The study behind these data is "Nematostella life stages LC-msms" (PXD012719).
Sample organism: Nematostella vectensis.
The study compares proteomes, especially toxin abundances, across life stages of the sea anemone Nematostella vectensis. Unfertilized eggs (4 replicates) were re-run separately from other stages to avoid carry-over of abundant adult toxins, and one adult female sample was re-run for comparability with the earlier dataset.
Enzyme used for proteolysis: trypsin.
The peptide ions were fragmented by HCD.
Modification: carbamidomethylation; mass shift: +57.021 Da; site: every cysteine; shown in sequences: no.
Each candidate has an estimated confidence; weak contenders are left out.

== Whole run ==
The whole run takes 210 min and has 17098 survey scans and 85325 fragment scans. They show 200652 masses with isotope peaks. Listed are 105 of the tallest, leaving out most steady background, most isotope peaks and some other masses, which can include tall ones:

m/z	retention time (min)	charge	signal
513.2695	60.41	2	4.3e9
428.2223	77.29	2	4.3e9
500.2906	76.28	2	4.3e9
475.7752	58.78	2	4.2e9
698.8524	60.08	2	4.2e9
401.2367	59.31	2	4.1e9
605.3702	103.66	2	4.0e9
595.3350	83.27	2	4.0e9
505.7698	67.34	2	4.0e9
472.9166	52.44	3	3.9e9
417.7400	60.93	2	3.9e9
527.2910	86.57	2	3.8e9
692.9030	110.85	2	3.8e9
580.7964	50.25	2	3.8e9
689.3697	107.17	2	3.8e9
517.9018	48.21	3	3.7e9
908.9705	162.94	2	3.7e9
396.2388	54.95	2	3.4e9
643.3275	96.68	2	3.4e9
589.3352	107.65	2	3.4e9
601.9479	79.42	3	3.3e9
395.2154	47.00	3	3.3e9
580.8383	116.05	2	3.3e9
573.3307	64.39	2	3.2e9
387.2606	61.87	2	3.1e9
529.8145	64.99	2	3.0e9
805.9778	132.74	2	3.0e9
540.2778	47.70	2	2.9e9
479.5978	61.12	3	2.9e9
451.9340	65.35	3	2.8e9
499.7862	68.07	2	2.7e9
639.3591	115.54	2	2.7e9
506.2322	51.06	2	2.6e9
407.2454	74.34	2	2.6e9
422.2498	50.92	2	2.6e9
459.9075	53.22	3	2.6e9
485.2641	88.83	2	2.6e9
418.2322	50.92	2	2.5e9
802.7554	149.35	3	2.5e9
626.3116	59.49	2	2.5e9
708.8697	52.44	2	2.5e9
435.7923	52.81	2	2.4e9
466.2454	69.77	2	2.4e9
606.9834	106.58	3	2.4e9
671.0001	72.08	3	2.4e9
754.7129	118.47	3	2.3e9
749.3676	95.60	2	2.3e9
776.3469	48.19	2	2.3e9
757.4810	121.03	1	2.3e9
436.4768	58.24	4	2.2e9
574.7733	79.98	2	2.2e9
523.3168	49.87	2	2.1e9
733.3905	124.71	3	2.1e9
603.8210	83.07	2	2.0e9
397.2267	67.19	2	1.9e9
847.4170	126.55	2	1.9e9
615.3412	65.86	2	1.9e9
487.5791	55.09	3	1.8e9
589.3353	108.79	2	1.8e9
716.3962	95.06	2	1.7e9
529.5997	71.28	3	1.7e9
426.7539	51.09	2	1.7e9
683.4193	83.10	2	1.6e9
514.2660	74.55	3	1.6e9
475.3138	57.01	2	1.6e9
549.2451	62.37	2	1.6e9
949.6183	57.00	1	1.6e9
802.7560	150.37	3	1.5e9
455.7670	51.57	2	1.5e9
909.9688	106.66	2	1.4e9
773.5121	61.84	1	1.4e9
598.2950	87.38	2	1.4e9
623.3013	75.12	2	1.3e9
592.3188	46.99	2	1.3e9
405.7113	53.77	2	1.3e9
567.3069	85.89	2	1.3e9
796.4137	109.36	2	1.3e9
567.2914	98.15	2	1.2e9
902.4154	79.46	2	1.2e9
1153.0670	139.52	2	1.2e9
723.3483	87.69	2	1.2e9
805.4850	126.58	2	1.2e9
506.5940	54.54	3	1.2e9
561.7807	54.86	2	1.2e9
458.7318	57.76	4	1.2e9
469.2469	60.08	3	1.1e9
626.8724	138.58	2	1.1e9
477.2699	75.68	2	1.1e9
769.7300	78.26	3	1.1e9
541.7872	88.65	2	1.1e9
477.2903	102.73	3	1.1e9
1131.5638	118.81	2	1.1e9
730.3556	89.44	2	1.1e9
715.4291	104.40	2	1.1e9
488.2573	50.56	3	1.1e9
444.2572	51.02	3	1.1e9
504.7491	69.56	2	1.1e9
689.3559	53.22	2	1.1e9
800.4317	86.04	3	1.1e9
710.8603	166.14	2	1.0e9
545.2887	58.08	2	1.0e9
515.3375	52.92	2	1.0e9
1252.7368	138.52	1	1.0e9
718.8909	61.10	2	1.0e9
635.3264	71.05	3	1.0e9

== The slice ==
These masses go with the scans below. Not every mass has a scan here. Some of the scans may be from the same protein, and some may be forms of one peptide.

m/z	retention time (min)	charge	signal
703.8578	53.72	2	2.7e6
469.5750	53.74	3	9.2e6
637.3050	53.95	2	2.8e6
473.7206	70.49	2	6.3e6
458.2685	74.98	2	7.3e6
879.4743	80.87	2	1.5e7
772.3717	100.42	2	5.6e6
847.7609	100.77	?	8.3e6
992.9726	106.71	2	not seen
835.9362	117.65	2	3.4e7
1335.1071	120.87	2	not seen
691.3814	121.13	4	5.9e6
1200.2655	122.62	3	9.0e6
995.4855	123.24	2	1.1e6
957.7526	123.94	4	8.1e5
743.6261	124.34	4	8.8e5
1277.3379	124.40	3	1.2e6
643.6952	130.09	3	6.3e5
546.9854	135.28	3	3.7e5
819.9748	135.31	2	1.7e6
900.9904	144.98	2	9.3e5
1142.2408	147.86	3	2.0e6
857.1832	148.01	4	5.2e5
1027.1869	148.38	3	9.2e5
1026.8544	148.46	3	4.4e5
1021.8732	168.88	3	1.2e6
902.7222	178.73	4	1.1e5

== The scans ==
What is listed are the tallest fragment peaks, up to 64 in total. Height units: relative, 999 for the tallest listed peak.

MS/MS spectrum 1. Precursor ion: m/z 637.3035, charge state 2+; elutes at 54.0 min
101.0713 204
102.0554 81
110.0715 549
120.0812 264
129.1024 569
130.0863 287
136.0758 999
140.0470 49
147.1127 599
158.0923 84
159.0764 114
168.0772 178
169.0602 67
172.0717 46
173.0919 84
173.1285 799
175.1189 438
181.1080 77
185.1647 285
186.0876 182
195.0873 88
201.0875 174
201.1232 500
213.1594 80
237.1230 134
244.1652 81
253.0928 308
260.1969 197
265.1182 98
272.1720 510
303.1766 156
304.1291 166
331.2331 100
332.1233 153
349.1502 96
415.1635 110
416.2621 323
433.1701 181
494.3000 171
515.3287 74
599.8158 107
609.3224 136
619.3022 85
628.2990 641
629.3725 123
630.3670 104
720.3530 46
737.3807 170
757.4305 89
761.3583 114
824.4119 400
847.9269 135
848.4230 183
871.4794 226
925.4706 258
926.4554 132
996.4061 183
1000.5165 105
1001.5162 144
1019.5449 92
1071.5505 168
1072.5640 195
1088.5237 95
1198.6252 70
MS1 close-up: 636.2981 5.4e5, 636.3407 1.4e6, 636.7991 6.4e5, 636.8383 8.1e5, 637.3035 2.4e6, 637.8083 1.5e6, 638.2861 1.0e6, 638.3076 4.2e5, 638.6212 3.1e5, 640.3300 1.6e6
What each peak is:
101.0713 a1
129.1024 y1-H2O
130.0863 y1-NH3
136.0758 immonium Y
147.1127 y1
158.0923 a2
168.0772 b2-H2O
169.0602 b2-NH3
186.0876 b2
260.1969 y2
331.2331 y3
332.1233 b3-NH3
349.1502 b3
433.1701 b4-NH3
494.3000 y4
609.3224 y5
628.2990 precursor-H2O^2
720.3530 y6-NH3
737.3807 y6
824.4119 y7
925.4706 y8
996.4061 b9-H2O
1088.5237 y9
First choice: QGYTSQDYAIK, fairly confident, 90%
Protein: UBX domain-containing protein (NEMVEDRAFT_v1g236653, A7RUJ0)
Likely co-fragmented peptide: SLAENQNVLQR (2+, m/z 636.34): y1 175.1189, b2 201.1232, y2 303.1766, y3 416.2621, y4 515.3287, y5 629.3725, y6 757.4305, y7 871.4794, y8 1000.5165, y9 1071.5505

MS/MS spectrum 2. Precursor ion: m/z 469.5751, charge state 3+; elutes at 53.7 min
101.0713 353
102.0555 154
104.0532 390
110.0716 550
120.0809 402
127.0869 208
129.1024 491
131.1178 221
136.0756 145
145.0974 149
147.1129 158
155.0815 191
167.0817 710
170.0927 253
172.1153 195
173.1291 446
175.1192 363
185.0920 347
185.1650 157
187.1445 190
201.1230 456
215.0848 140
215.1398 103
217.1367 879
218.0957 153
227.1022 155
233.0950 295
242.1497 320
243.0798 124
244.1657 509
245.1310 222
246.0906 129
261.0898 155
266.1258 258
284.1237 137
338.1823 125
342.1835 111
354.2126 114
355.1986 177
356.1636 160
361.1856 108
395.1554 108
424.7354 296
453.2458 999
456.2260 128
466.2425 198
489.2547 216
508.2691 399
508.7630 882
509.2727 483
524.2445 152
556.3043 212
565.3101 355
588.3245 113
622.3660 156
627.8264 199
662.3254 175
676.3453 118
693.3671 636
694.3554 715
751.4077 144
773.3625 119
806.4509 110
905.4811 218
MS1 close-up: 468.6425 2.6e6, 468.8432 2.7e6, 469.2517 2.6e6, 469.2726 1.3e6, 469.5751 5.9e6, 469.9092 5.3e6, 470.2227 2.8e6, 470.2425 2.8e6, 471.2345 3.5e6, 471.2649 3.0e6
What each peak is:
101.0713 immonium Q
102.0555 a1
104.0532 immonium M
110.0716 immonium H
129.1024 y1-H2O
147.1129 y1
233.0950 a2
243.0798 b2-H2O
244.1657 y2
261.0898 b2
284.1237 internal GPE
354.2126 y3-H2O
355.1986 y3-NH3
356.1636 b3-H2O
424.7354 y7^2
453.2458 y8^2
508.2691 y9-H2O^2
508.7630 y9-NH3^2
565.3101 y10-NH3^2
622.3660 y5
751.4077 y6
905.4811 y8
First choice: EMLQGPELHQPK, confident, 99%
Protein: Multifunctional fusion protein (NEMVEDRAFT_v1g186547, A7S7A5)

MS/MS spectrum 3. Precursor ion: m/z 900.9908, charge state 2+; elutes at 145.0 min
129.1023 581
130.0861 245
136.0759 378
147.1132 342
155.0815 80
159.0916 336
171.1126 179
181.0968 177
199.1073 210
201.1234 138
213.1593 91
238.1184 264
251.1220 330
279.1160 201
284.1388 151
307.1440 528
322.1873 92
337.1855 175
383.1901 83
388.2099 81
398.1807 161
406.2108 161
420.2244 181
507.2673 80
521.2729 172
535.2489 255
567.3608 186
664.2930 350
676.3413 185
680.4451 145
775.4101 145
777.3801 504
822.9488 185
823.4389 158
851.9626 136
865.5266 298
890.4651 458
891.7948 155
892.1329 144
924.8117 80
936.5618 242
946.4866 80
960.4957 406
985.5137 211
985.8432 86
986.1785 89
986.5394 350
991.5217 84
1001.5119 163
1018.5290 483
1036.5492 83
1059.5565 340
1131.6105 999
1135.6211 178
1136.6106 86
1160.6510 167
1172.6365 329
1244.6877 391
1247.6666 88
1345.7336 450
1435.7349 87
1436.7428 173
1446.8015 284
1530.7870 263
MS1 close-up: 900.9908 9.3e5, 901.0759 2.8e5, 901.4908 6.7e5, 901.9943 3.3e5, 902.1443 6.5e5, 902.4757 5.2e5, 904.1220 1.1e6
What each peak is:
129.1023 a2
130.0861 y1-NH3
147.1132 y1
155.0815 internal GP
171.1126 internal PT-CO
181.0968 internal PT-H2O
199.1073 internal PT
307.1440 y2
337.1855 b4-H2O
406.2108 y3
535.2489 y4
664.2930 y5
777.3801 y6
822.9488 y14^2
890.4651 y7
1001.5119 y8-NH3
1018.5290 y8
1131.6105 y9
1244.6877 y10
1345.7336 y11
1446.8015 y12
1530.7870 y13-NH3
First choice: VGPTTTILQILEEVCK, confident, 99%
Protein: UBX domain-containing protein (NEMVEDRAFT_v1g236653, A7RUJ0)

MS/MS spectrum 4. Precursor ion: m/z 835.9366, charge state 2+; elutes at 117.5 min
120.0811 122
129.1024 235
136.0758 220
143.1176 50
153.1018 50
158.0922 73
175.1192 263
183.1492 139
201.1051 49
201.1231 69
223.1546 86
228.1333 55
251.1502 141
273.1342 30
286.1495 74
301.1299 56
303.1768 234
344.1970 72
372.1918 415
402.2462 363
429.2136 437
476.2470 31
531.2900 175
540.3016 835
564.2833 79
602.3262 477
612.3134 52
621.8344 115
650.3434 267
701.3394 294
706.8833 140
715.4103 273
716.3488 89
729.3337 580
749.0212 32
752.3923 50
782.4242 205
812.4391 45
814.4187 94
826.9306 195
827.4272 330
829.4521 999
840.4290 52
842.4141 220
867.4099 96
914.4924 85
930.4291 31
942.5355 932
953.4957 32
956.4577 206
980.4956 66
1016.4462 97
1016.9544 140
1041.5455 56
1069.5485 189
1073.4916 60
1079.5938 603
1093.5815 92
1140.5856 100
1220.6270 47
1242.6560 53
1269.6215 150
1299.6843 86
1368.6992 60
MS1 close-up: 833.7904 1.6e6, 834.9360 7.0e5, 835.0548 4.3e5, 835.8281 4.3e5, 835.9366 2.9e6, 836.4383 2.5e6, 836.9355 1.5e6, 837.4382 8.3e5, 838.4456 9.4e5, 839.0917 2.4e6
What each peak is: nothing assigned
First choice: unknown

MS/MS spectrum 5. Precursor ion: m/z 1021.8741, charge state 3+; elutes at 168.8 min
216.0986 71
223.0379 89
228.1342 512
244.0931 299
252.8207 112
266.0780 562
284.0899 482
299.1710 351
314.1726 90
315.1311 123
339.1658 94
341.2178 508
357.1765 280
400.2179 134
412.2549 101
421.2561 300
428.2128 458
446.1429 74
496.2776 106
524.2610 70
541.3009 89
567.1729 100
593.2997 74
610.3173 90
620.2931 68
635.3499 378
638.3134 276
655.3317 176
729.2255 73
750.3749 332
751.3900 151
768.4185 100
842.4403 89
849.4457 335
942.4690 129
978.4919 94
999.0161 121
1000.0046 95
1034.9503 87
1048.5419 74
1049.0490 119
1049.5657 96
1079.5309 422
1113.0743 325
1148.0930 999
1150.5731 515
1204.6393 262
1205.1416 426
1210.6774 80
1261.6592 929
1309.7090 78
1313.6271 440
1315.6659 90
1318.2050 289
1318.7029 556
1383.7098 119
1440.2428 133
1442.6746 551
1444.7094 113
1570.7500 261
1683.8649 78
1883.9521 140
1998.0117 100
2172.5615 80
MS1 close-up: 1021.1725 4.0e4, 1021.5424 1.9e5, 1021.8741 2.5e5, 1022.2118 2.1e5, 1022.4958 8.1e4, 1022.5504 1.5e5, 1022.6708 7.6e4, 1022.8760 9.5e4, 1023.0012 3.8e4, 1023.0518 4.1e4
What each peak is:
216.0986 internal NE-CO
228.1342 internal LN
244.0931 internal NE
299.1710 b3
314.1726 internal LAE
315.1311 internal ANE
339.1658 internal NEL-H2O
341.2178 internal LNI
357.1765 internal NEL
400.2179 a4
412.2549 internal LNIA
421.2561 y3
428.2128 b4
524.2610 b5-NH3
541.3009 b5
635.3499 y5
638.3134 b6-NH3
655.3317 b6
750.3749 y6
751.3900 b7-NH3
768.4185 b7
842.4403 y14^2
849.4457 y7
942.4690 y16^2
978.4919 y8
999.0161 y17^2
1048.5419 y18^2
1049.0490 y18^2 M+1
1049.5657 b10-NH3
1079.5309 y9
1148.0930 y20^2
1150.5731 y10
1204.6393 y21^2
1205.1416 y21^2 M+1
1261.6592 y22^2
1309.7090 y23-NH3^2
1313.6271 y11
1318.2050 y23^2
1318.7029 y23^2 M+1
1442.6746 y12
1570.7500 y13
1683.8649 y14
1883.9521 y16
First choice: LANELNIAQVLAELKEYATEVDVDFVR with an M+1 precursor, confident, 98%
Protein: AP complex subunit beta (NEMVEDRAFT_v1g190491, A7SJK8)

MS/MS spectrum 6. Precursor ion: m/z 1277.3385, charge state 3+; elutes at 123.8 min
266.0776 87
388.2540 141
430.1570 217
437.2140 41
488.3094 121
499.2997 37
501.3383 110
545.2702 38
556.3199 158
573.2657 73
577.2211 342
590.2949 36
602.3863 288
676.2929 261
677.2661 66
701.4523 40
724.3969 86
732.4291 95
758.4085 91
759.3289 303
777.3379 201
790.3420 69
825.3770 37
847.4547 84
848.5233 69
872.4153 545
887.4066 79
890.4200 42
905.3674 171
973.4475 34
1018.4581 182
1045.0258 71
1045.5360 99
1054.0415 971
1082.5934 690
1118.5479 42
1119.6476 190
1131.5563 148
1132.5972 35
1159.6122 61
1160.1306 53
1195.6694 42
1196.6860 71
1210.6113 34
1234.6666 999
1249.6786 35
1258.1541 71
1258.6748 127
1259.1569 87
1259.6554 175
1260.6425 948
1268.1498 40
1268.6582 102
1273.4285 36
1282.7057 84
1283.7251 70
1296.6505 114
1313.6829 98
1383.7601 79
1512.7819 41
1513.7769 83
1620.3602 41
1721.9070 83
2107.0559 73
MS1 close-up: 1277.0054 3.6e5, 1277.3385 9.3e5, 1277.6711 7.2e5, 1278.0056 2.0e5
What each peak is:
437.2140 internal PPNQ
499.2997 y4
556.3199 y5
573.2657 b6-NH3
590.2949 b6
758.4085 y7
1045.0258 y20-H2O^2
1045.5360 y20-NH3^2
1054.0415 y20^2
1082.5934 y10
1195.6694 y11
1258.1541 y24^2
1282.7057 y12
1296.6505 b13-NH3
1313.6829 b13
1383.7601 y13
1512.7819 y14
1513.7769 y14 M+1
1721.9070 b17
2107.0559 y20
First choice: NSFGLAPASQLNLPTPLPPNQSAETSLPLNTTGPVQR with an M+2 precursor, fairly confident, 90%
Protein: AP complex subunit beta (NEMVEDRAFT_v1g190491, A7SJK8)

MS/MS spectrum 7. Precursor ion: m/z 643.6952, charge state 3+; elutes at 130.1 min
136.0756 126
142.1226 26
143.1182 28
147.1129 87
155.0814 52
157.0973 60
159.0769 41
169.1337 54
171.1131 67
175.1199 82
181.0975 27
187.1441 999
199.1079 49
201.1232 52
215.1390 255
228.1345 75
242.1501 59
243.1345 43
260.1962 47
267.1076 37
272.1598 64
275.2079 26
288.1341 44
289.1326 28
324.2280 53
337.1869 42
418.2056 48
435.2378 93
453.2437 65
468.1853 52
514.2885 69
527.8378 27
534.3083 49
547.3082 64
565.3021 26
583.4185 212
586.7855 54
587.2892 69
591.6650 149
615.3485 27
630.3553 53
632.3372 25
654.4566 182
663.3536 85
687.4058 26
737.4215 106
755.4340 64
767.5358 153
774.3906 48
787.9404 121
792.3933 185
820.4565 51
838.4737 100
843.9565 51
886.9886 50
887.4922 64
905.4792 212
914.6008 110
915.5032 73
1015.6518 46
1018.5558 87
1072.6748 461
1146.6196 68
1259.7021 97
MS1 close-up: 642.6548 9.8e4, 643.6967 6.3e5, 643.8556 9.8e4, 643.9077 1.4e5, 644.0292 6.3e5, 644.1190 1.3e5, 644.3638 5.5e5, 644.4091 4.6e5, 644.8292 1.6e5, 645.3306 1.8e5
Compared with scan 3, the neutral mass is about 128.10 Da heavier. The peaks in common include that scan's y1. Moved by the same mass: that scan's y2 to 435.2378 (y3 here), y3 to 534.3083 (y4 here), y4 to 663.3536 (y5 here), y5 to 792.3933 (y6 here), y6 to 905.4792 (y7 here).
What each peak is:
147.1129 y1
157.0973 b2
275.2079 y2
337.1869 b4-H2O
418.2056 y3-NH3
435.2378 y3
453.2437 y7^2
514.2885 internal PTTTI
534.3083 y4
565.3021 y9-NH3^2
591.6650 y15^3
630.3553 y10^2
663.3536 y5
737.4215 y12^2
774.3906 y6-H2O
787.9404 y13^2
792.3933 y6
838.4737 y14^2
886.9886 y15^2
887.4922 y15^2 M+1
905.4792 y7
915.5032 y16^2
1018.5558 y8
1146.6196 y9
1259.7021 y10
First choice: VGPTTTILQILEEVCKK, confident, 99%
Protein: UBX domain-containing protein (NEMVEDRAFT_v1g236653, A7RUJ0)

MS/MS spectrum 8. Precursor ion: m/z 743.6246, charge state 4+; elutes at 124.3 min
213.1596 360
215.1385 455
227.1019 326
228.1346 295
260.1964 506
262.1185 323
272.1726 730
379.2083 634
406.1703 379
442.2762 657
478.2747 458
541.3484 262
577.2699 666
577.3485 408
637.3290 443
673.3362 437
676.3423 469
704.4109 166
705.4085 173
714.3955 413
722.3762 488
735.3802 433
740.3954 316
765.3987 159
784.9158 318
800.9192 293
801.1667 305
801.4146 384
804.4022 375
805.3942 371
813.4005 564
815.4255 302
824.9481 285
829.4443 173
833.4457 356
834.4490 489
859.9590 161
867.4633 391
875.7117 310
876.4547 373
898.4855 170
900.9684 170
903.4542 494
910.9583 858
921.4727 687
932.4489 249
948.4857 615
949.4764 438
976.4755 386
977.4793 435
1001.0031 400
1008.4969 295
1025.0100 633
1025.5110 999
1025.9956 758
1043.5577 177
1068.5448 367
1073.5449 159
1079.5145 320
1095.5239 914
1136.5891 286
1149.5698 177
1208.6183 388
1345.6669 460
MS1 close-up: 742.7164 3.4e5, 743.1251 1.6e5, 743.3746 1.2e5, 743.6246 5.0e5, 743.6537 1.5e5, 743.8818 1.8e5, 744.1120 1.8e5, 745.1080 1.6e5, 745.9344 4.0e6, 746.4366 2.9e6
What each peak is:
379.2083 b3
478.2747 b4
577.2699 y4
577.3485 b5
673.3362 y10^2
676.3423 y5
705.4085 b6
765.3987 b19^3
784.9158 y12-H2O^2
804.4022 y6
834.4490 b7
903.4542 b8-H2O
910.9583 y14^2
921.4727 b8
932.4489 y7
976.4755 y15^2
1025.0100 y16^2
1025.5110 y16^2 M+1
1095.5239 y8
1149.5698 b10
1208.6183 y9
1345.6669 y10
First choice: IQHVVQESPMSFLQHIYQQVCIER with an M+2 precursor, confident, 99%
Protein: General transcription and DNA repair factor IIH helicase subunit XPD (NEMVEDRAFT_v1g180316, A7RNX6)

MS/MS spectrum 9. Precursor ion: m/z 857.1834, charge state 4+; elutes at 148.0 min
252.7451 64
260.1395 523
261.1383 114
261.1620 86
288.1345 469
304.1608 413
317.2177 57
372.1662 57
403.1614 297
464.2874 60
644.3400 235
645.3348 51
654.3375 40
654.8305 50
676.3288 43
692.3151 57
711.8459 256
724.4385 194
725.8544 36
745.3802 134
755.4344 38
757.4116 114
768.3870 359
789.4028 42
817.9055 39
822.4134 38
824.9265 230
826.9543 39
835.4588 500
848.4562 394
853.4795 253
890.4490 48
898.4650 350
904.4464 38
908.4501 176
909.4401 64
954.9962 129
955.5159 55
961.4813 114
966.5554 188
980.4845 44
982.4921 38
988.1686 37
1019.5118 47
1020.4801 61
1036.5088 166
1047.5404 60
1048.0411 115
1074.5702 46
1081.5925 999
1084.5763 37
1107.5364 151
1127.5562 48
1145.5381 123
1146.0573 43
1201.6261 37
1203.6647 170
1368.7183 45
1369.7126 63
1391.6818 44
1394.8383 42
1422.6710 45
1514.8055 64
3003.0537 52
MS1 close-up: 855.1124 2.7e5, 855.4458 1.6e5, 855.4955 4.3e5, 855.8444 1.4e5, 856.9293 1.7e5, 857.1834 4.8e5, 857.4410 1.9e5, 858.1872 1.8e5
What each peak is:
304.1608 y2
372.1662 internal WGQ
644.3400 y5
645.3348 y11-H2O^2
654.3375 y11^2
711.8459 y12^2
745.3802 y6
755.4344 b7
768.3870 y13^2
824.9265 y14^2
890.4490 y7-H2O
898.4650 y15^2
908.4501 y7
954.9962 y16^2
1036.5088 y8
1047.5404 y18^2
1048.0411 y18^2 M+1
1107.5364 y9
1127.5562 b10-H2O
1145.5381 b10
1391.6818 y23-NH3^2
1422.6710 y12
First choice: LLTALNECTEWGQIFILDSLAQYTPKDER with an M+1 precursor, fairly confident, 95%
Protein: AP complex subunit beta (NEMVEDRAFT_v1g190491, A7SJK8)

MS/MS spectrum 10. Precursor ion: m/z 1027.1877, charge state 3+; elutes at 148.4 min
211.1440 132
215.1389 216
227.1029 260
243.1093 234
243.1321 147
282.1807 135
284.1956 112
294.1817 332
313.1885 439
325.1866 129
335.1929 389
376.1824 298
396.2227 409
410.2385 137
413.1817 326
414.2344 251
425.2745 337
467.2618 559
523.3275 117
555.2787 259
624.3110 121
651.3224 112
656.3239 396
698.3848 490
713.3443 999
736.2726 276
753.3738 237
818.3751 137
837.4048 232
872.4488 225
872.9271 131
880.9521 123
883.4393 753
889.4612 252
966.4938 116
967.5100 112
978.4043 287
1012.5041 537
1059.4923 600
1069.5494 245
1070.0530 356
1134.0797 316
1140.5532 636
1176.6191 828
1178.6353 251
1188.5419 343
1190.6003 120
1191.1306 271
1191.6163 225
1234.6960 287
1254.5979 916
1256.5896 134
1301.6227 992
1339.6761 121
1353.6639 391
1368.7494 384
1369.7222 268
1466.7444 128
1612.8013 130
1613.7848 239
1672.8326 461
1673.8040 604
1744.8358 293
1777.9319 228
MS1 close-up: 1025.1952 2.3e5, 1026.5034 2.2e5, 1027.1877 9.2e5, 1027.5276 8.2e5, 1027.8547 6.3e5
What each peak is:
211.1440 internal PI
215.1389 a2
227.1029 internal EP
243.1093 internal NGA
243.1321 b2
335.1929 y3
413.1817 internal PEW
425.2745 internal IIPT
555.2787 y5
656.3239 y6
713.3443 y7
736.2726 internal PEWYC
818.3751 b6
880.9521 y18-NH3^2
883.4393 y9
889.4612 y18^2
978.4043 b7
1012.5041 y10
1140.5532 y12
1188.5419 b9
1254.5979 y13
1301.6227 b10
1353.6639 y14
1466.7444 y15
1612.8013 b13
1777.9319 y18
First choice: IEPEWYCPIIPTILVNGAEGIGTGYSTK with an M+1 precursor, confident, 99%
Protein: DNA topoisomerase (ATP-hydrolyzing) (NEMVEDRAFT_v1g94148, A7RUU3)

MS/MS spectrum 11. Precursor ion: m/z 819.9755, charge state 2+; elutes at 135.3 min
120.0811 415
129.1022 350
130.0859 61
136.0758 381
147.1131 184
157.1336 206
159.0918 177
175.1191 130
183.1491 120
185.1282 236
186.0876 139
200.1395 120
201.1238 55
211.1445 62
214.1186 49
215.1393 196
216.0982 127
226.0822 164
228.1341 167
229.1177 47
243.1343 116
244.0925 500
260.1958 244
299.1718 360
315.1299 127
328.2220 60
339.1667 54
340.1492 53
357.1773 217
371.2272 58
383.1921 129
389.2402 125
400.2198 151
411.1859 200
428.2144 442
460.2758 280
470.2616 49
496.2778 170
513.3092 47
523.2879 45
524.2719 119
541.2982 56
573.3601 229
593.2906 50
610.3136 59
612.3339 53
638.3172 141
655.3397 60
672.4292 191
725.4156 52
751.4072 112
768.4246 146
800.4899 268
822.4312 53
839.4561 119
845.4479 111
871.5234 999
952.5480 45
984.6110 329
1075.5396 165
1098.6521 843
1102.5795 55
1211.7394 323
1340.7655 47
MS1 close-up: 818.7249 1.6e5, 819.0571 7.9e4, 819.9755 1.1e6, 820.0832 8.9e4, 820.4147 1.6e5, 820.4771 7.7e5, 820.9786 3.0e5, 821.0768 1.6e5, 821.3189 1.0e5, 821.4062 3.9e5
What each peak is:
129.1022 y1-H2O
130.0859 y1-NH3
147.1131 y1
157.1336 a2
185.1282 b2
186.0876 internal AN
200.1395 internal LN-CO
215.1393 internal EL-CO
216.0982 internal NE-CO
226.0822 internal NE-H2O
228.1341 internal LN
243.1343 internal EL
244.0925 internal NE
260.1958 y2
299.1718 b3
315.1299 internal ANE
339.1667 internal NEL-H2O
357.1773 internal NEL
371.2272 y3-H2O
389.2402 y3
400.2198 a4
411.1859 b4-NH3
428.2144 b4
460.2758 y4
470.2616 internal ELNI
523.2879 b5-H2O
524.2719 b5-NH3
541.2982 b5
573.3601 y5
638.3172 b6-NH3
655.3397 b6
672.4292 y6
751.4072 b7-NH3
768.4246 b7
800.4899 y7
822.4312 b8-NH3
839.4561 b8
871.5234 y8
984.6110 y9
1098.6521 y10
1211.7394 y11
1340.7655 y12
First choice: LANELNIAQVLAELK, confident, 99%
Protein: AP complex subunit beta (NEMVEDRAFT_v1g190491, A7SJK8)

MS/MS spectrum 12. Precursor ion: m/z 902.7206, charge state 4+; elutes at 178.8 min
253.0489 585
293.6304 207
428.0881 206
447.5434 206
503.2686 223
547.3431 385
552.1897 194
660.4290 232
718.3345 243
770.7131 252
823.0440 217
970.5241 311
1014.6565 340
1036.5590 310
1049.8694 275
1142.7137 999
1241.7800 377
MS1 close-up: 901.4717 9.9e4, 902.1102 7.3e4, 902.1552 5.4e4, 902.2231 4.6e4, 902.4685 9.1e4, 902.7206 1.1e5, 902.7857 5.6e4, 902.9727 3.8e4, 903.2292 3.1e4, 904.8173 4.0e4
What each peak is:
547.3431 y5
660.4290 y6
970.5241 y17-NH3^2
1014.6565 y9
1142.7137 y10
1241.7800 y11
First choice: IDNAAELLESFLEGFQDENTQVQLQLLTSIVK with an M+2 precursor, tentative, 50%; else something else, tentative, 50%
Protein: AP complex subunit beta (NEMVEDRAFT_v1g190491, A7SJK8), if the peptide is right

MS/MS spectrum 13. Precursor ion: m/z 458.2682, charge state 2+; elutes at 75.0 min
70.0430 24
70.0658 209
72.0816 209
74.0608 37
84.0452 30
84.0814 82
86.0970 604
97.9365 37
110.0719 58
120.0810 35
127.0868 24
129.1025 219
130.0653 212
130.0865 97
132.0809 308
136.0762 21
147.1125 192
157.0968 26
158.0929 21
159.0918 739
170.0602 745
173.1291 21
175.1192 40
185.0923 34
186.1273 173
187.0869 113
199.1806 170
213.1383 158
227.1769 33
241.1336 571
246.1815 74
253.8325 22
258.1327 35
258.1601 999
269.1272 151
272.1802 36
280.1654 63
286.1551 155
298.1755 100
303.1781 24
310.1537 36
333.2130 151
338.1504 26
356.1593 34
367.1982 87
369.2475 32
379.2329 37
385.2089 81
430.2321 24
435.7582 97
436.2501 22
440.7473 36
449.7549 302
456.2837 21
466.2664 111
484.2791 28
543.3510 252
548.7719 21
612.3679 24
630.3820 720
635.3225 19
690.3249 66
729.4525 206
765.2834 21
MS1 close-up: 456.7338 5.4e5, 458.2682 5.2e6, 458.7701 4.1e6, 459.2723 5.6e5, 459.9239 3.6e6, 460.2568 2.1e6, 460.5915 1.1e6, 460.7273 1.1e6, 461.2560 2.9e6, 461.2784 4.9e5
What each peak is:
70.0658 immonium P
72.0816 immonium V
84.0814 immonium K-NH3
86.0970 immonium L/I
129.1025 y1-H2O
130.0865 y1-NH3
147.1125 y1
157.0968 internal SP-CO
159.0918 immonium W
185.0923 internal SP
246.1815 y2
258.1601 a2
272.1802 y5^2
280.1654 internal SPL-H2O
286.1551 b2
298.1755 internal SPL
333.2130 y3
385.2089 internal SPLS
449.7549 precursor-NH3^2
543.3510 y5
612.3679 y6-H2O
630.3820 y6
729.4525 y7
First choice: WVSPLSVK, confident, 99%
Protein: Multifunctional fusion protein (NEMVEDRAFT_v1g186547, A7S7A5)

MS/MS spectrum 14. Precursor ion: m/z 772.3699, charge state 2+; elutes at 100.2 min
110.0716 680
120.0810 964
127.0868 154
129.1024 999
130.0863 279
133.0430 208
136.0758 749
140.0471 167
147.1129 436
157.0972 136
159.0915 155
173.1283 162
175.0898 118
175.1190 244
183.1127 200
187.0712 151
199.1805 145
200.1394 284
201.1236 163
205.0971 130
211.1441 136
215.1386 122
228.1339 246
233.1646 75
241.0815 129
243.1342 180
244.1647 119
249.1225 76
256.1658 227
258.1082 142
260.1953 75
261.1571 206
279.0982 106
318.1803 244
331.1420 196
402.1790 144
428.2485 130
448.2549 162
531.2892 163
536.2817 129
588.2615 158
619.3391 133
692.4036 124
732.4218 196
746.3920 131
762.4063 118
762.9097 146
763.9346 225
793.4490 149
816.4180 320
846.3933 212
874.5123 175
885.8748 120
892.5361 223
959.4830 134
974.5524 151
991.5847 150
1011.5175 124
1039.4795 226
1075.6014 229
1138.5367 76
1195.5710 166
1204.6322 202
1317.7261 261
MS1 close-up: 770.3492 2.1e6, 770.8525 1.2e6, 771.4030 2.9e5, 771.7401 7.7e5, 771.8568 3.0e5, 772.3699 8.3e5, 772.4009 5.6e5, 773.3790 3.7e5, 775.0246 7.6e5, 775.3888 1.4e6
What each peak is:
120.0810 immonium F
129.1024 y1-H2O
130.0863 y1-NH3
147.1129 y1
175.0898 a2
261.1571 y2
331.1420 b3
402.1790 b4
536.2817 y4
1011.5175 y9
1195.5710 y11-H2O
First choice: AMQAMSGFAIQFNK, fairly confident, 90%
Protein: AP complex subunit beta (NEMVEDRAFT_v1g190491, A7SJK8)

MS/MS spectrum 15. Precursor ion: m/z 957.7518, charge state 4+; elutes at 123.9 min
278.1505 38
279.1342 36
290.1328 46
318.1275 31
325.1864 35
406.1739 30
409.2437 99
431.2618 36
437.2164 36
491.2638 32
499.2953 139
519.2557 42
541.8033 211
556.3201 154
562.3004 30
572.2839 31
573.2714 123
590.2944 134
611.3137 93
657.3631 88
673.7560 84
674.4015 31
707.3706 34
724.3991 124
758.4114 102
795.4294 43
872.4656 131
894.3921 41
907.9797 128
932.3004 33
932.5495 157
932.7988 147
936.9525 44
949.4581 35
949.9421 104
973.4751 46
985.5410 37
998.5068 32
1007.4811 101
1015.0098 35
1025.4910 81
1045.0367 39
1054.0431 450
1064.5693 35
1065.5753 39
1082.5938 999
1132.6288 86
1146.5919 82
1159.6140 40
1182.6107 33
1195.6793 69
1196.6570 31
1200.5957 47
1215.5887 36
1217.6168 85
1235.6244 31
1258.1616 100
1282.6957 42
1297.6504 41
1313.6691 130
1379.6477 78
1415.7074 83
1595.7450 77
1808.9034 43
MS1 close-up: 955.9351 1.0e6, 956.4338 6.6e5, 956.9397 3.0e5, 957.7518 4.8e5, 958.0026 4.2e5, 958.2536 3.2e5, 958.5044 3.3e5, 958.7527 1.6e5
What each peak is:
318.1275 internal ETS
325.1864 internal NLP
406.1739 b4
409.2437 internal LPTP
437.2164 internal PPNQ
491.2638 a5
499.2953 y4
519.2557 b5
541.8033 y10^2
556.3201 y5
562.3004 a6
572.2839 b6-H2O
573.2714 b6-NH3
590.2944 b6
611.3137 internal PASQLN
657.3631 y6
758.4114 y7
872.4656 y8
973.4751 b10
985.5410 y9
1045.0367 y20-H2O^2
1054.0431 y20^2
1064.5693 y10-H2O
1065.5753 y10-NH3
1082.5938 y10
1182.6107 b12-H2O
1195.6793 y11
1200.5957 b12
1258.1616 y24^2
1282.6957 y12
1313.6691 b13
First choice: NSFGLAPASQLNLPTPLPPNQSAETSLPLNTTGPVQR, fairly confident, 90%
Protein: AP complex subunit beta (NEMVEDRAFT_v1g190491, A7SJK8)

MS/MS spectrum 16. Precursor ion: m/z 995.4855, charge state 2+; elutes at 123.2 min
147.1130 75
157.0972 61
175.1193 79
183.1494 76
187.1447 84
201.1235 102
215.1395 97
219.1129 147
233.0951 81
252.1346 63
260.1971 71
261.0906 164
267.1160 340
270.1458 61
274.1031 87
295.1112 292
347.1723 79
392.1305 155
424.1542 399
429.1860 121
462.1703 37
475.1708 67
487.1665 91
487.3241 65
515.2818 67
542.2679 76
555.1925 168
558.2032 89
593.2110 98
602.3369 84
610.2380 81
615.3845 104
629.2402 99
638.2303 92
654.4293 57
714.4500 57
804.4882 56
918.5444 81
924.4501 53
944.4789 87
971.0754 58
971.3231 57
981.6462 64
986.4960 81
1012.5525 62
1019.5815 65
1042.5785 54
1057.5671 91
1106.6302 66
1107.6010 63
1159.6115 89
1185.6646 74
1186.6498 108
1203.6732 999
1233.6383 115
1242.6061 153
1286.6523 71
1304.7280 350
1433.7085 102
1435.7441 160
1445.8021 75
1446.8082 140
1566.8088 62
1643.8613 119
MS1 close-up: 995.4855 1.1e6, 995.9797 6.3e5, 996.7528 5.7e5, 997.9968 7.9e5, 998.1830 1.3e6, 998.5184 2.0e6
What each peak is:
147.1130 y1
233.0951 internal MT
260.1971 y2
261.0906 internal ME
267.1160 a2
295.1112 b2
392.1305 internal MEM
424.1542 b3
487.3241 y4
555.1925 b4
602.3369 y11^2
615.3845 y5
714.4500 y6
918.5444 y8
1019.5815 y9
1106.6302 y10
1185.6646 y11-H2O
1186.6498 y11-NH3
1203.6732 y11
1304.7280 y12
1435.7441 y13
1566.8088 y14
First choice: YMEMMTPSTGFVQNILK, fairly confident, 90%
Protein: AP complex subunit beta (NEMVEDRAFT_v1g190491, A7SJK8)

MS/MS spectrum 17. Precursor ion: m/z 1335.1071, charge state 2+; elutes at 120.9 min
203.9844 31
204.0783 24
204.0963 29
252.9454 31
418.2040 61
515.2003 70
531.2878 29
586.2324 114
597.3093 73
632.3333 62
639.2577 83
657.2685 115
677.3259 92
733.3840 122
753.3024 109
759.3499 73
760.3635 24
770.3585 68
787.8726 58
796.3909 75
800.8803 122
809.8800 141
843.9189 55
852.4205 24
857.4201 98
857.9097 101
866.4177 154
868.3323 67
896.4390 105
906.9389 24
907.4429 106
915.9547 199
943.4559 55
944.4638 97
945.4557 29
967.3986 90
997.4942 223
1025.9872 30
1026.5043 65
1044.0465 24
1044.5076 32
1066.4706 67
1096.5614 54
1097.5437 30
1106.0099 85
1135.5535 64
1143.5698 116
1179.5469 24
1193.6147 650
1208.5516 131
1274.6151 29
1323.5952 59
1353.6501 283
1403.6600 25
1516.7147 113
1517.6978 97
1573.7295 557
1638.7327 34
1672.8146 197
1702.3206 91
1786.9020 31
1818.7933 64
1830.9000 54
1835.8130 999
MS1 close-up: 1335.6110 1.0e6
What each peak is: nothing assigned
First choice: not identified

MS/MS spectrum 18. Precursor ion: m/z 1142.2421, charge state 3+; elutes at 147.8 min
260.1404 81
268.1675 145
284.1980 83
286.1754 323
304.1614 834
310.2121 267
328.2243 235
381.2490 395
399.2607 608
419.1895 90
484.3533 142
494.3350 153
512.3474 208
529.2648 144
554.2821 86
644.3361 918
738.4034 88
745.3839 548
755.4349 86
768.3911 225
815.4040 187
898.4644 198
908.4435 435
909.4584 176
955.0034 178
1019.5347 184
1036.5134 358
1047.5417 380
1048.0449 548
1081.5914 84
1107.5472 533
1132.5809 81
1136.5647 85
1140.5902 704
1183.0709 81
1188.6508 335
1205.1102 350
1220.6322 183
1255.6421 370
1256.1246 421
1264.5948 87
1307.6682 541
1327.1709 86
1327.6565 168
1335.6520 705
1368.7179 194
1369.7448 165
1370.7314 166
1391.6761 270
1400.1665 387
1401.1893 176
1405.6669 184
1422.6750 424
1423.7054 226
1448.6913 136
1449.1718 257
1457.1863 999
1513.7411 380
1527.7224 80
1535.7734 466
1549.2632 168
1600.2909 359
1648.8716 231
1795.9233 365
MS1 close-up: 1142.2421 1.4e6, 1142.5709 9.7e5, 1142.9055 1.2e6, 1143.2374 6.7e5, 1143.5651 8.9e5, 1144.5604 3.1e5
What each peak is:
268.1675 internal LTA-H2O
286.1754 internal LTA
304.1614 y2
310.2121 b3-H2O
328.2243 b3
381.2490 b4-H2O
399.2607 b4
419.1895 y3
484.3533 a5
494.3350 b5-H2O
512.3474 b5
529.2648 y4-H2O
554.2821 y9^2
644.3361 y5
738.4034 b7-NH3
745.3839 y6
755.4349 b7
768.3911 y13^2
898.4644 y15^2
908.4435 y7
955.0034 y16^2
1036.5134 y8
1047.5417 y18^2
1048.0449 y18^2 M+1
1107.5472 y9
1136.5647 precursor-NH3^3
1140.5902 y19^2
1205.1102 y20^2
1220.6322 y10
1255.6421 y21^2
1307.6682 y11
1335.6520 y22^2
1391.6761 y23-NH3^2
1400.1665 y23^2
1405.6669 y12-NH3
1422.6750 y12
1448.6913 y24-NH3^2
1457.1863 y24^2
1513.7411 y25^2
1535.7734 y13
1549.2632 y26^2
1648.8716 y14
1795.9233 y15
First choice: LLTALNECTEWGQIFILDSLAQYTPKDER, confident, 99%
Protein: AP complex subunit beta (NEMVEDRAFT_v1g190491, A7SJK8)

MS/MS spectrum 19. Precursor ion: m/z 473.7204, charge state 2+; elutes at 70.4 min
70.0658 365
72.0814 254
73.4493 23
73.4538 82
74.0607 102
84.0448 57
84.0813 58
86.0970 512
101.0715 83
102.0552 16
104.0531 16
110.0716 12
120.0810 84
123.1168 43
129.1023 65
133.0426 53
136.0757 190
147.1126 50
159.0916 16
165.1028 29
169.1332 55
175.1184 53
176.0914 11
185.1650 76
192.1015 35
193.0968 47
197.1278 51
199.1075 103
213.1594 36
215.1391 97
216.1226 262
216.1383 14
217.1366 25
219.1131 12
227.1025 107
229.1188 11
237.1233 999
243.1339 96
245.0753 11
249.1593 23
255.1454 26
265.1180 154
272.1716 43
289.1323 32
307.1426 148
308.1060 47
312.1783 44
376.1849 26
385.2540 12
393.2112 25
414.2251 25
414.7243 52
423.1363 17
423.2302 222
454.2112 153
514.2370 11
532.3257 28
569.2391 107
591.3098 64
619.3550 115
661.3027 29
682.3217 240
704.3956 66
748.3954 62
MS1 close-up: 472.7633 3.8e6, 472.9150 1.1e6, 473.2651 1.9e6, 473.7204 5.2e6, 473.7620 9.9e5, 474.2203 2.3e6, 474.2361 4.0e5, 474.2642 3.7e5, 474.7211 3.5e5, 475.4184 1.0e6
What each peak is:
74.0607 a1
84.0813 immonium K-NH3
86.0970 immonium L/I
120.0810 immonium F
129.1023 y1-H2O
133.0426 immonium C(cam)
136.0757 immonium Y
147.1126 y1
229.1188 internal LD
237.1233 a2
265.1180 b2
289.1323 y2-H2O
307.1426 y2
308.1060 internal FC
376.1849 internal LDF
454.2112 y3
569.2391 y4
682.3217 y5
First choice: TYLDFCK, confident, 99%
Protein: Multifunctional fusion protein (NEMVEDRAFT_v1g186547, A7S7A5)

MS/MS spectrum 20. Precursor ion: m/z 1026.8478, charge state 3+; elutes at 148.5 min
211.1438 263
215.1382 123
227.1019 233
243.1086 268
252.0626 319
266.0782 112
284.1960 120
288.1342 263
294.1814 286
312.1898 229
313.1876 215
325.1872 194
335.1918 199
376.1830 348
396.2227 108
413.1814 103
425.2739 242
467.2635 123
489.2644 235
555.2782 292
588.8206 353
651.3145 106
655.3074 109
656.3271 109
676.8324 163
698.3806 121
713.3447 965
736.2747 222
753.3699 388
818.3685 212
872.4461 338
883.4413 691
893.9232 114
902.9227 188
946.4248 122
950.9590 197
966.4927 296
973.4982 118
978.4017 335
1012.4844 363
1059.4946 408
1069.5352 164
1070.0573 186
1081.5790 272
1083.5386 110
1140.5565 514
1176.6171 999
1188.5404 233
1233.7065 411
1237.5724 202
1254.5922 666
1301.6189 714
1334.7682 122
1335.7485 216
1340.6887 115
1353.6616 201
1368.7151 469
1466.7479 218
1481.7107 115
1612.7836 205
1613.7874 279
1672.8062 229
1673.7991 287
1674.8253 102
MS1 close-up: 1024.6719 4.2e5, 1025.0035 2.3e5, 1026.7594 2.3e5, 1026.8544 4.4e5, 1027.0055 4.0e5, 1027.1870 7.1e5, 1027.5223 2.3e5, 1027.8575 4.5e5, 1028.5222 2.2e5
What each peak is:
215.1382 a2
243.1086 internal NGA
312.1898 a3
335.1918 y3
413.1814 internal PEW
425.2739 internal IIPT
555.2782 y5
655.3074 b5
656.3271 y6
713.3447 y7
736.2747 internal PEWYC
818.3685 b6
883.4413 y9
978.4017 b7
1012.4844 y10
1083.5386 y11
1140.5565 y12
1188.5404 b9
1237.5724 y13-NH3
1254.5922 y13
1301.6189 b10
1353.6616 y14
1466.7479 y15
1481.7107 b12-H2O
1612.7836 b13
1613.7874 b13 M+1
First choice: IEPEWYCPIIPTILVNGAEGIGTGYSTK, fairly confident, 90%
Protein: DNA topoisomerase (ATP-hydrolyzing) (NEMVEDRAFT_v1g94148, A7RUU3)

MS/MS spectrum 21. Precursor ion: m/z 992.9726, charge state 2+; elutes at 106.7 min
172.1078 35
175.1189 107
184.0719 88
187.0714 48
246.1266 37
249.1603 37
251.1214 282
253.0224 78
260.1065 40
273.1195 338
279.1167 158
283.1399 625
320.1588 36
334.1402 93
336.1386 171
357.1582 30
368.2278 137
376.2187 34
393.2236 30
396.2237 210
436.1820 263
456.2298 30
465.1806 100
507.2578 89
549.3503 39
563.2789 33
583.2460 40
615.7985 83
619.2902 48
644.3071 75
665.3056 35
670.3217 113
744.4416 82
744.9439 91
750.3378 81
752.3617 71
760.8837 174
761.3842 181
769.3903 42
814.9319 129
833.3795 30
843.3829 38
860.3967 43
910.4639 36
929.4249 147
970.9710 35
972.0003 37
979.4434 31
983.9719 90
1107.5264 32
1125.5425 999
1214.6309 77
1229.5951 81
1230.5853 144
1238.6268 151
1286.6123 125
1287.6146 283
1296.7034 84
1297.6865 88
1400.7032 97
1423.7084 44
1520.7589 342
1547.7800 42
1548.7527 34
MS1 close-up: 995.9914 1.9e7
What each peak is:
187.0714 internal GE
251.1214 a2
260.1065 internal VC
279.1167 b2
283.1399 internal PGQ
334.1402 internal FGE
336.1386 b3
357.1582 internal PVC
376.2187 y3
396.2237 internal PGQI
456.2298 internal PVCV
465.1806 b4
507.2578 y4
563.2789 y9^2
619.2902 internal PVCVY
670.3217 y5
752.3617 y6-NH3
760.8837 y13^2
761.3842 y13^2 M+1
769.3903 y6
860.3967 b8
929.4249 y7
983.9719 precursor-H2O^2
1107.5264 y9-H2O
1125.5425 y9
1238.6268 y10
1423.7084 y12
1520.7589 y13
First choice: MFGEPGQIPVCVYMTQK, confident, 99%
Protein: UBX domain-containing protein (NEMVEDRAFT_v1g236653, A7RUJ0)

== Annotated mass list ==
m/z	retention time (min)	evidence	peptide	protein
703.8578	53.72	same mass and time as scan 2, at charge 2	EMLQGPELHQPK	Multifunctional fusion protein (A7S7A5)
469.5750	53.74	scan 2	EMLQGPELHQPK	Multifunctional fusion protein (A7S7A5)
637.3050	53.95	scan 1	QGYTSQDYAIK	UBX domain-containing protein (A7RUJ0)
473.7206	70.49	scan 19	TYLDFCK	Multifunctional fusion protein (A7S7A5)
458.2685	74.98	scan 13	WVSPLSVK	Multifunctional fusion protein (A7S7A5)
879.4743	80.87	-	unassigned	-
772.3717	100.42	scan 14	AMQAMSGFAIQFNK	AP complex subunit beta (A7SJK8)
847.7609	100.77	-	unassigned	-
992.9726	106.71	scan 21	MFGEPGQIPVCVYMTQK	UBX domain-containing protein (A7RUJ0)
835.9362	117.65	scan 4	unassigned	-
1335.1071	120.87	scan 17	unassigned	-
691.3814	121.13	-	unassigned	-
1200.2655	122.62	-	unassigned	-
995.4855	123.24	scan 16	YMEMMTPSTGFVQNILK	AP complex subunit beta (A7SJK8)
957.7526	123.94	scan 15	NSFGLAPASQLNLPTPLPPNQSAETSLPLNTTGPVQR	AP complex subunit beta (A7SJK8)
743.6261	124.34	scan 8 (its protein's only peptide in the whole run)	IQHVVQESPMSFLQHIYQQVCIER with an M+2 precursor	General transcription and DNA repair factor IIH helicase subunit XPD (A7RNX6) (rests on one peptide)
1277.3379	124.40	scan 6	NSFGLAPASQLNLPTPLPPNQSAETSLPLNTTGPVQR with an M+2 precursor	AP complex subunit beta (A7SJK8)
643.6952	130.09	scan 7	VGPTTTILQILEEVCKK	UBX domain-containing protein (A7RUJ0)
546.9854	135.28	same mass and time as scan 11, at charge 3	LANELNIAQVLAELK	AP complex subunit beta (A7SJK8)
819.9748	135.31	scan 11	LANELNIAQVLAELK	AP complex subunit beta (A7SJK8)
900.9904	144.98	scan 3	VGPTTTILQILEEVCK	UBX domain-containing protein (A7RUJ0)
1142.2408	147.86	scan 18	LLTALNECTEWGQIFILDSLAQYTPKDER	AP complex subunit beta (A7SJK8)
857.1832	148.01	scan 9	LLTALNECTEWGQIFILDSLAQYTPKDER with an M+1 precursor	AP complex subunit beta (A7SJK8)
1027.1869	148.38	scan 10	IEPEWYCPIIPTILVNGAEGIGTGYSTK with an M+1 precursor	DNA topoisomerase (ATP-hydrolyzing) (A7RUU3)
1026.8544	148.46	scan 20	IEPEWYCPIIPTILVNGAEGIGTGYSTK	DNA topoisomerase (ATP-hydrolyzing) (A7RUU3)
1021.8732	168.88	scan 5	LANELNIAQVLAELKEYATEVDVDFVR with an M+1 precursor	AP complex subunit beta (A7SJK8)
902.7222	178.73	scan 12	IDNAAELLESFLEGFQDENTQVQLQLLTSIVK with an M+2 precursor (uncertain)	AP complex subunit beta (A7SJK8), if the peptide is right

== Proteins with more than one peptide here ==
- Scans 1, 3, 7 and 21: 4 peptides of UBX domain-containing protein (NEMVEDRAFT_v1g236653, A7RUJ0). These scans cover residues 21-48 and 127-143 of its 575 residues.
- Scans 2, 13 and 19: 3 peptides of Multifunctional fusion protein (NEMVEDRAFT_v1g186547, A7S7A5). These scans cover residues 168-179, 392-398 and 531-538 of its 553 residues.
- Scans 5, 6, 9, 11, 14, 15, 16 and 18: 6 peptides of AP complex subunit beta (NEMVEDRAFT_v1g190491, A7SJK8). These scans cover residues 208-236, 267-283, 346-372 and 748-798 of its 882 residues. Scan 12 may belong here too.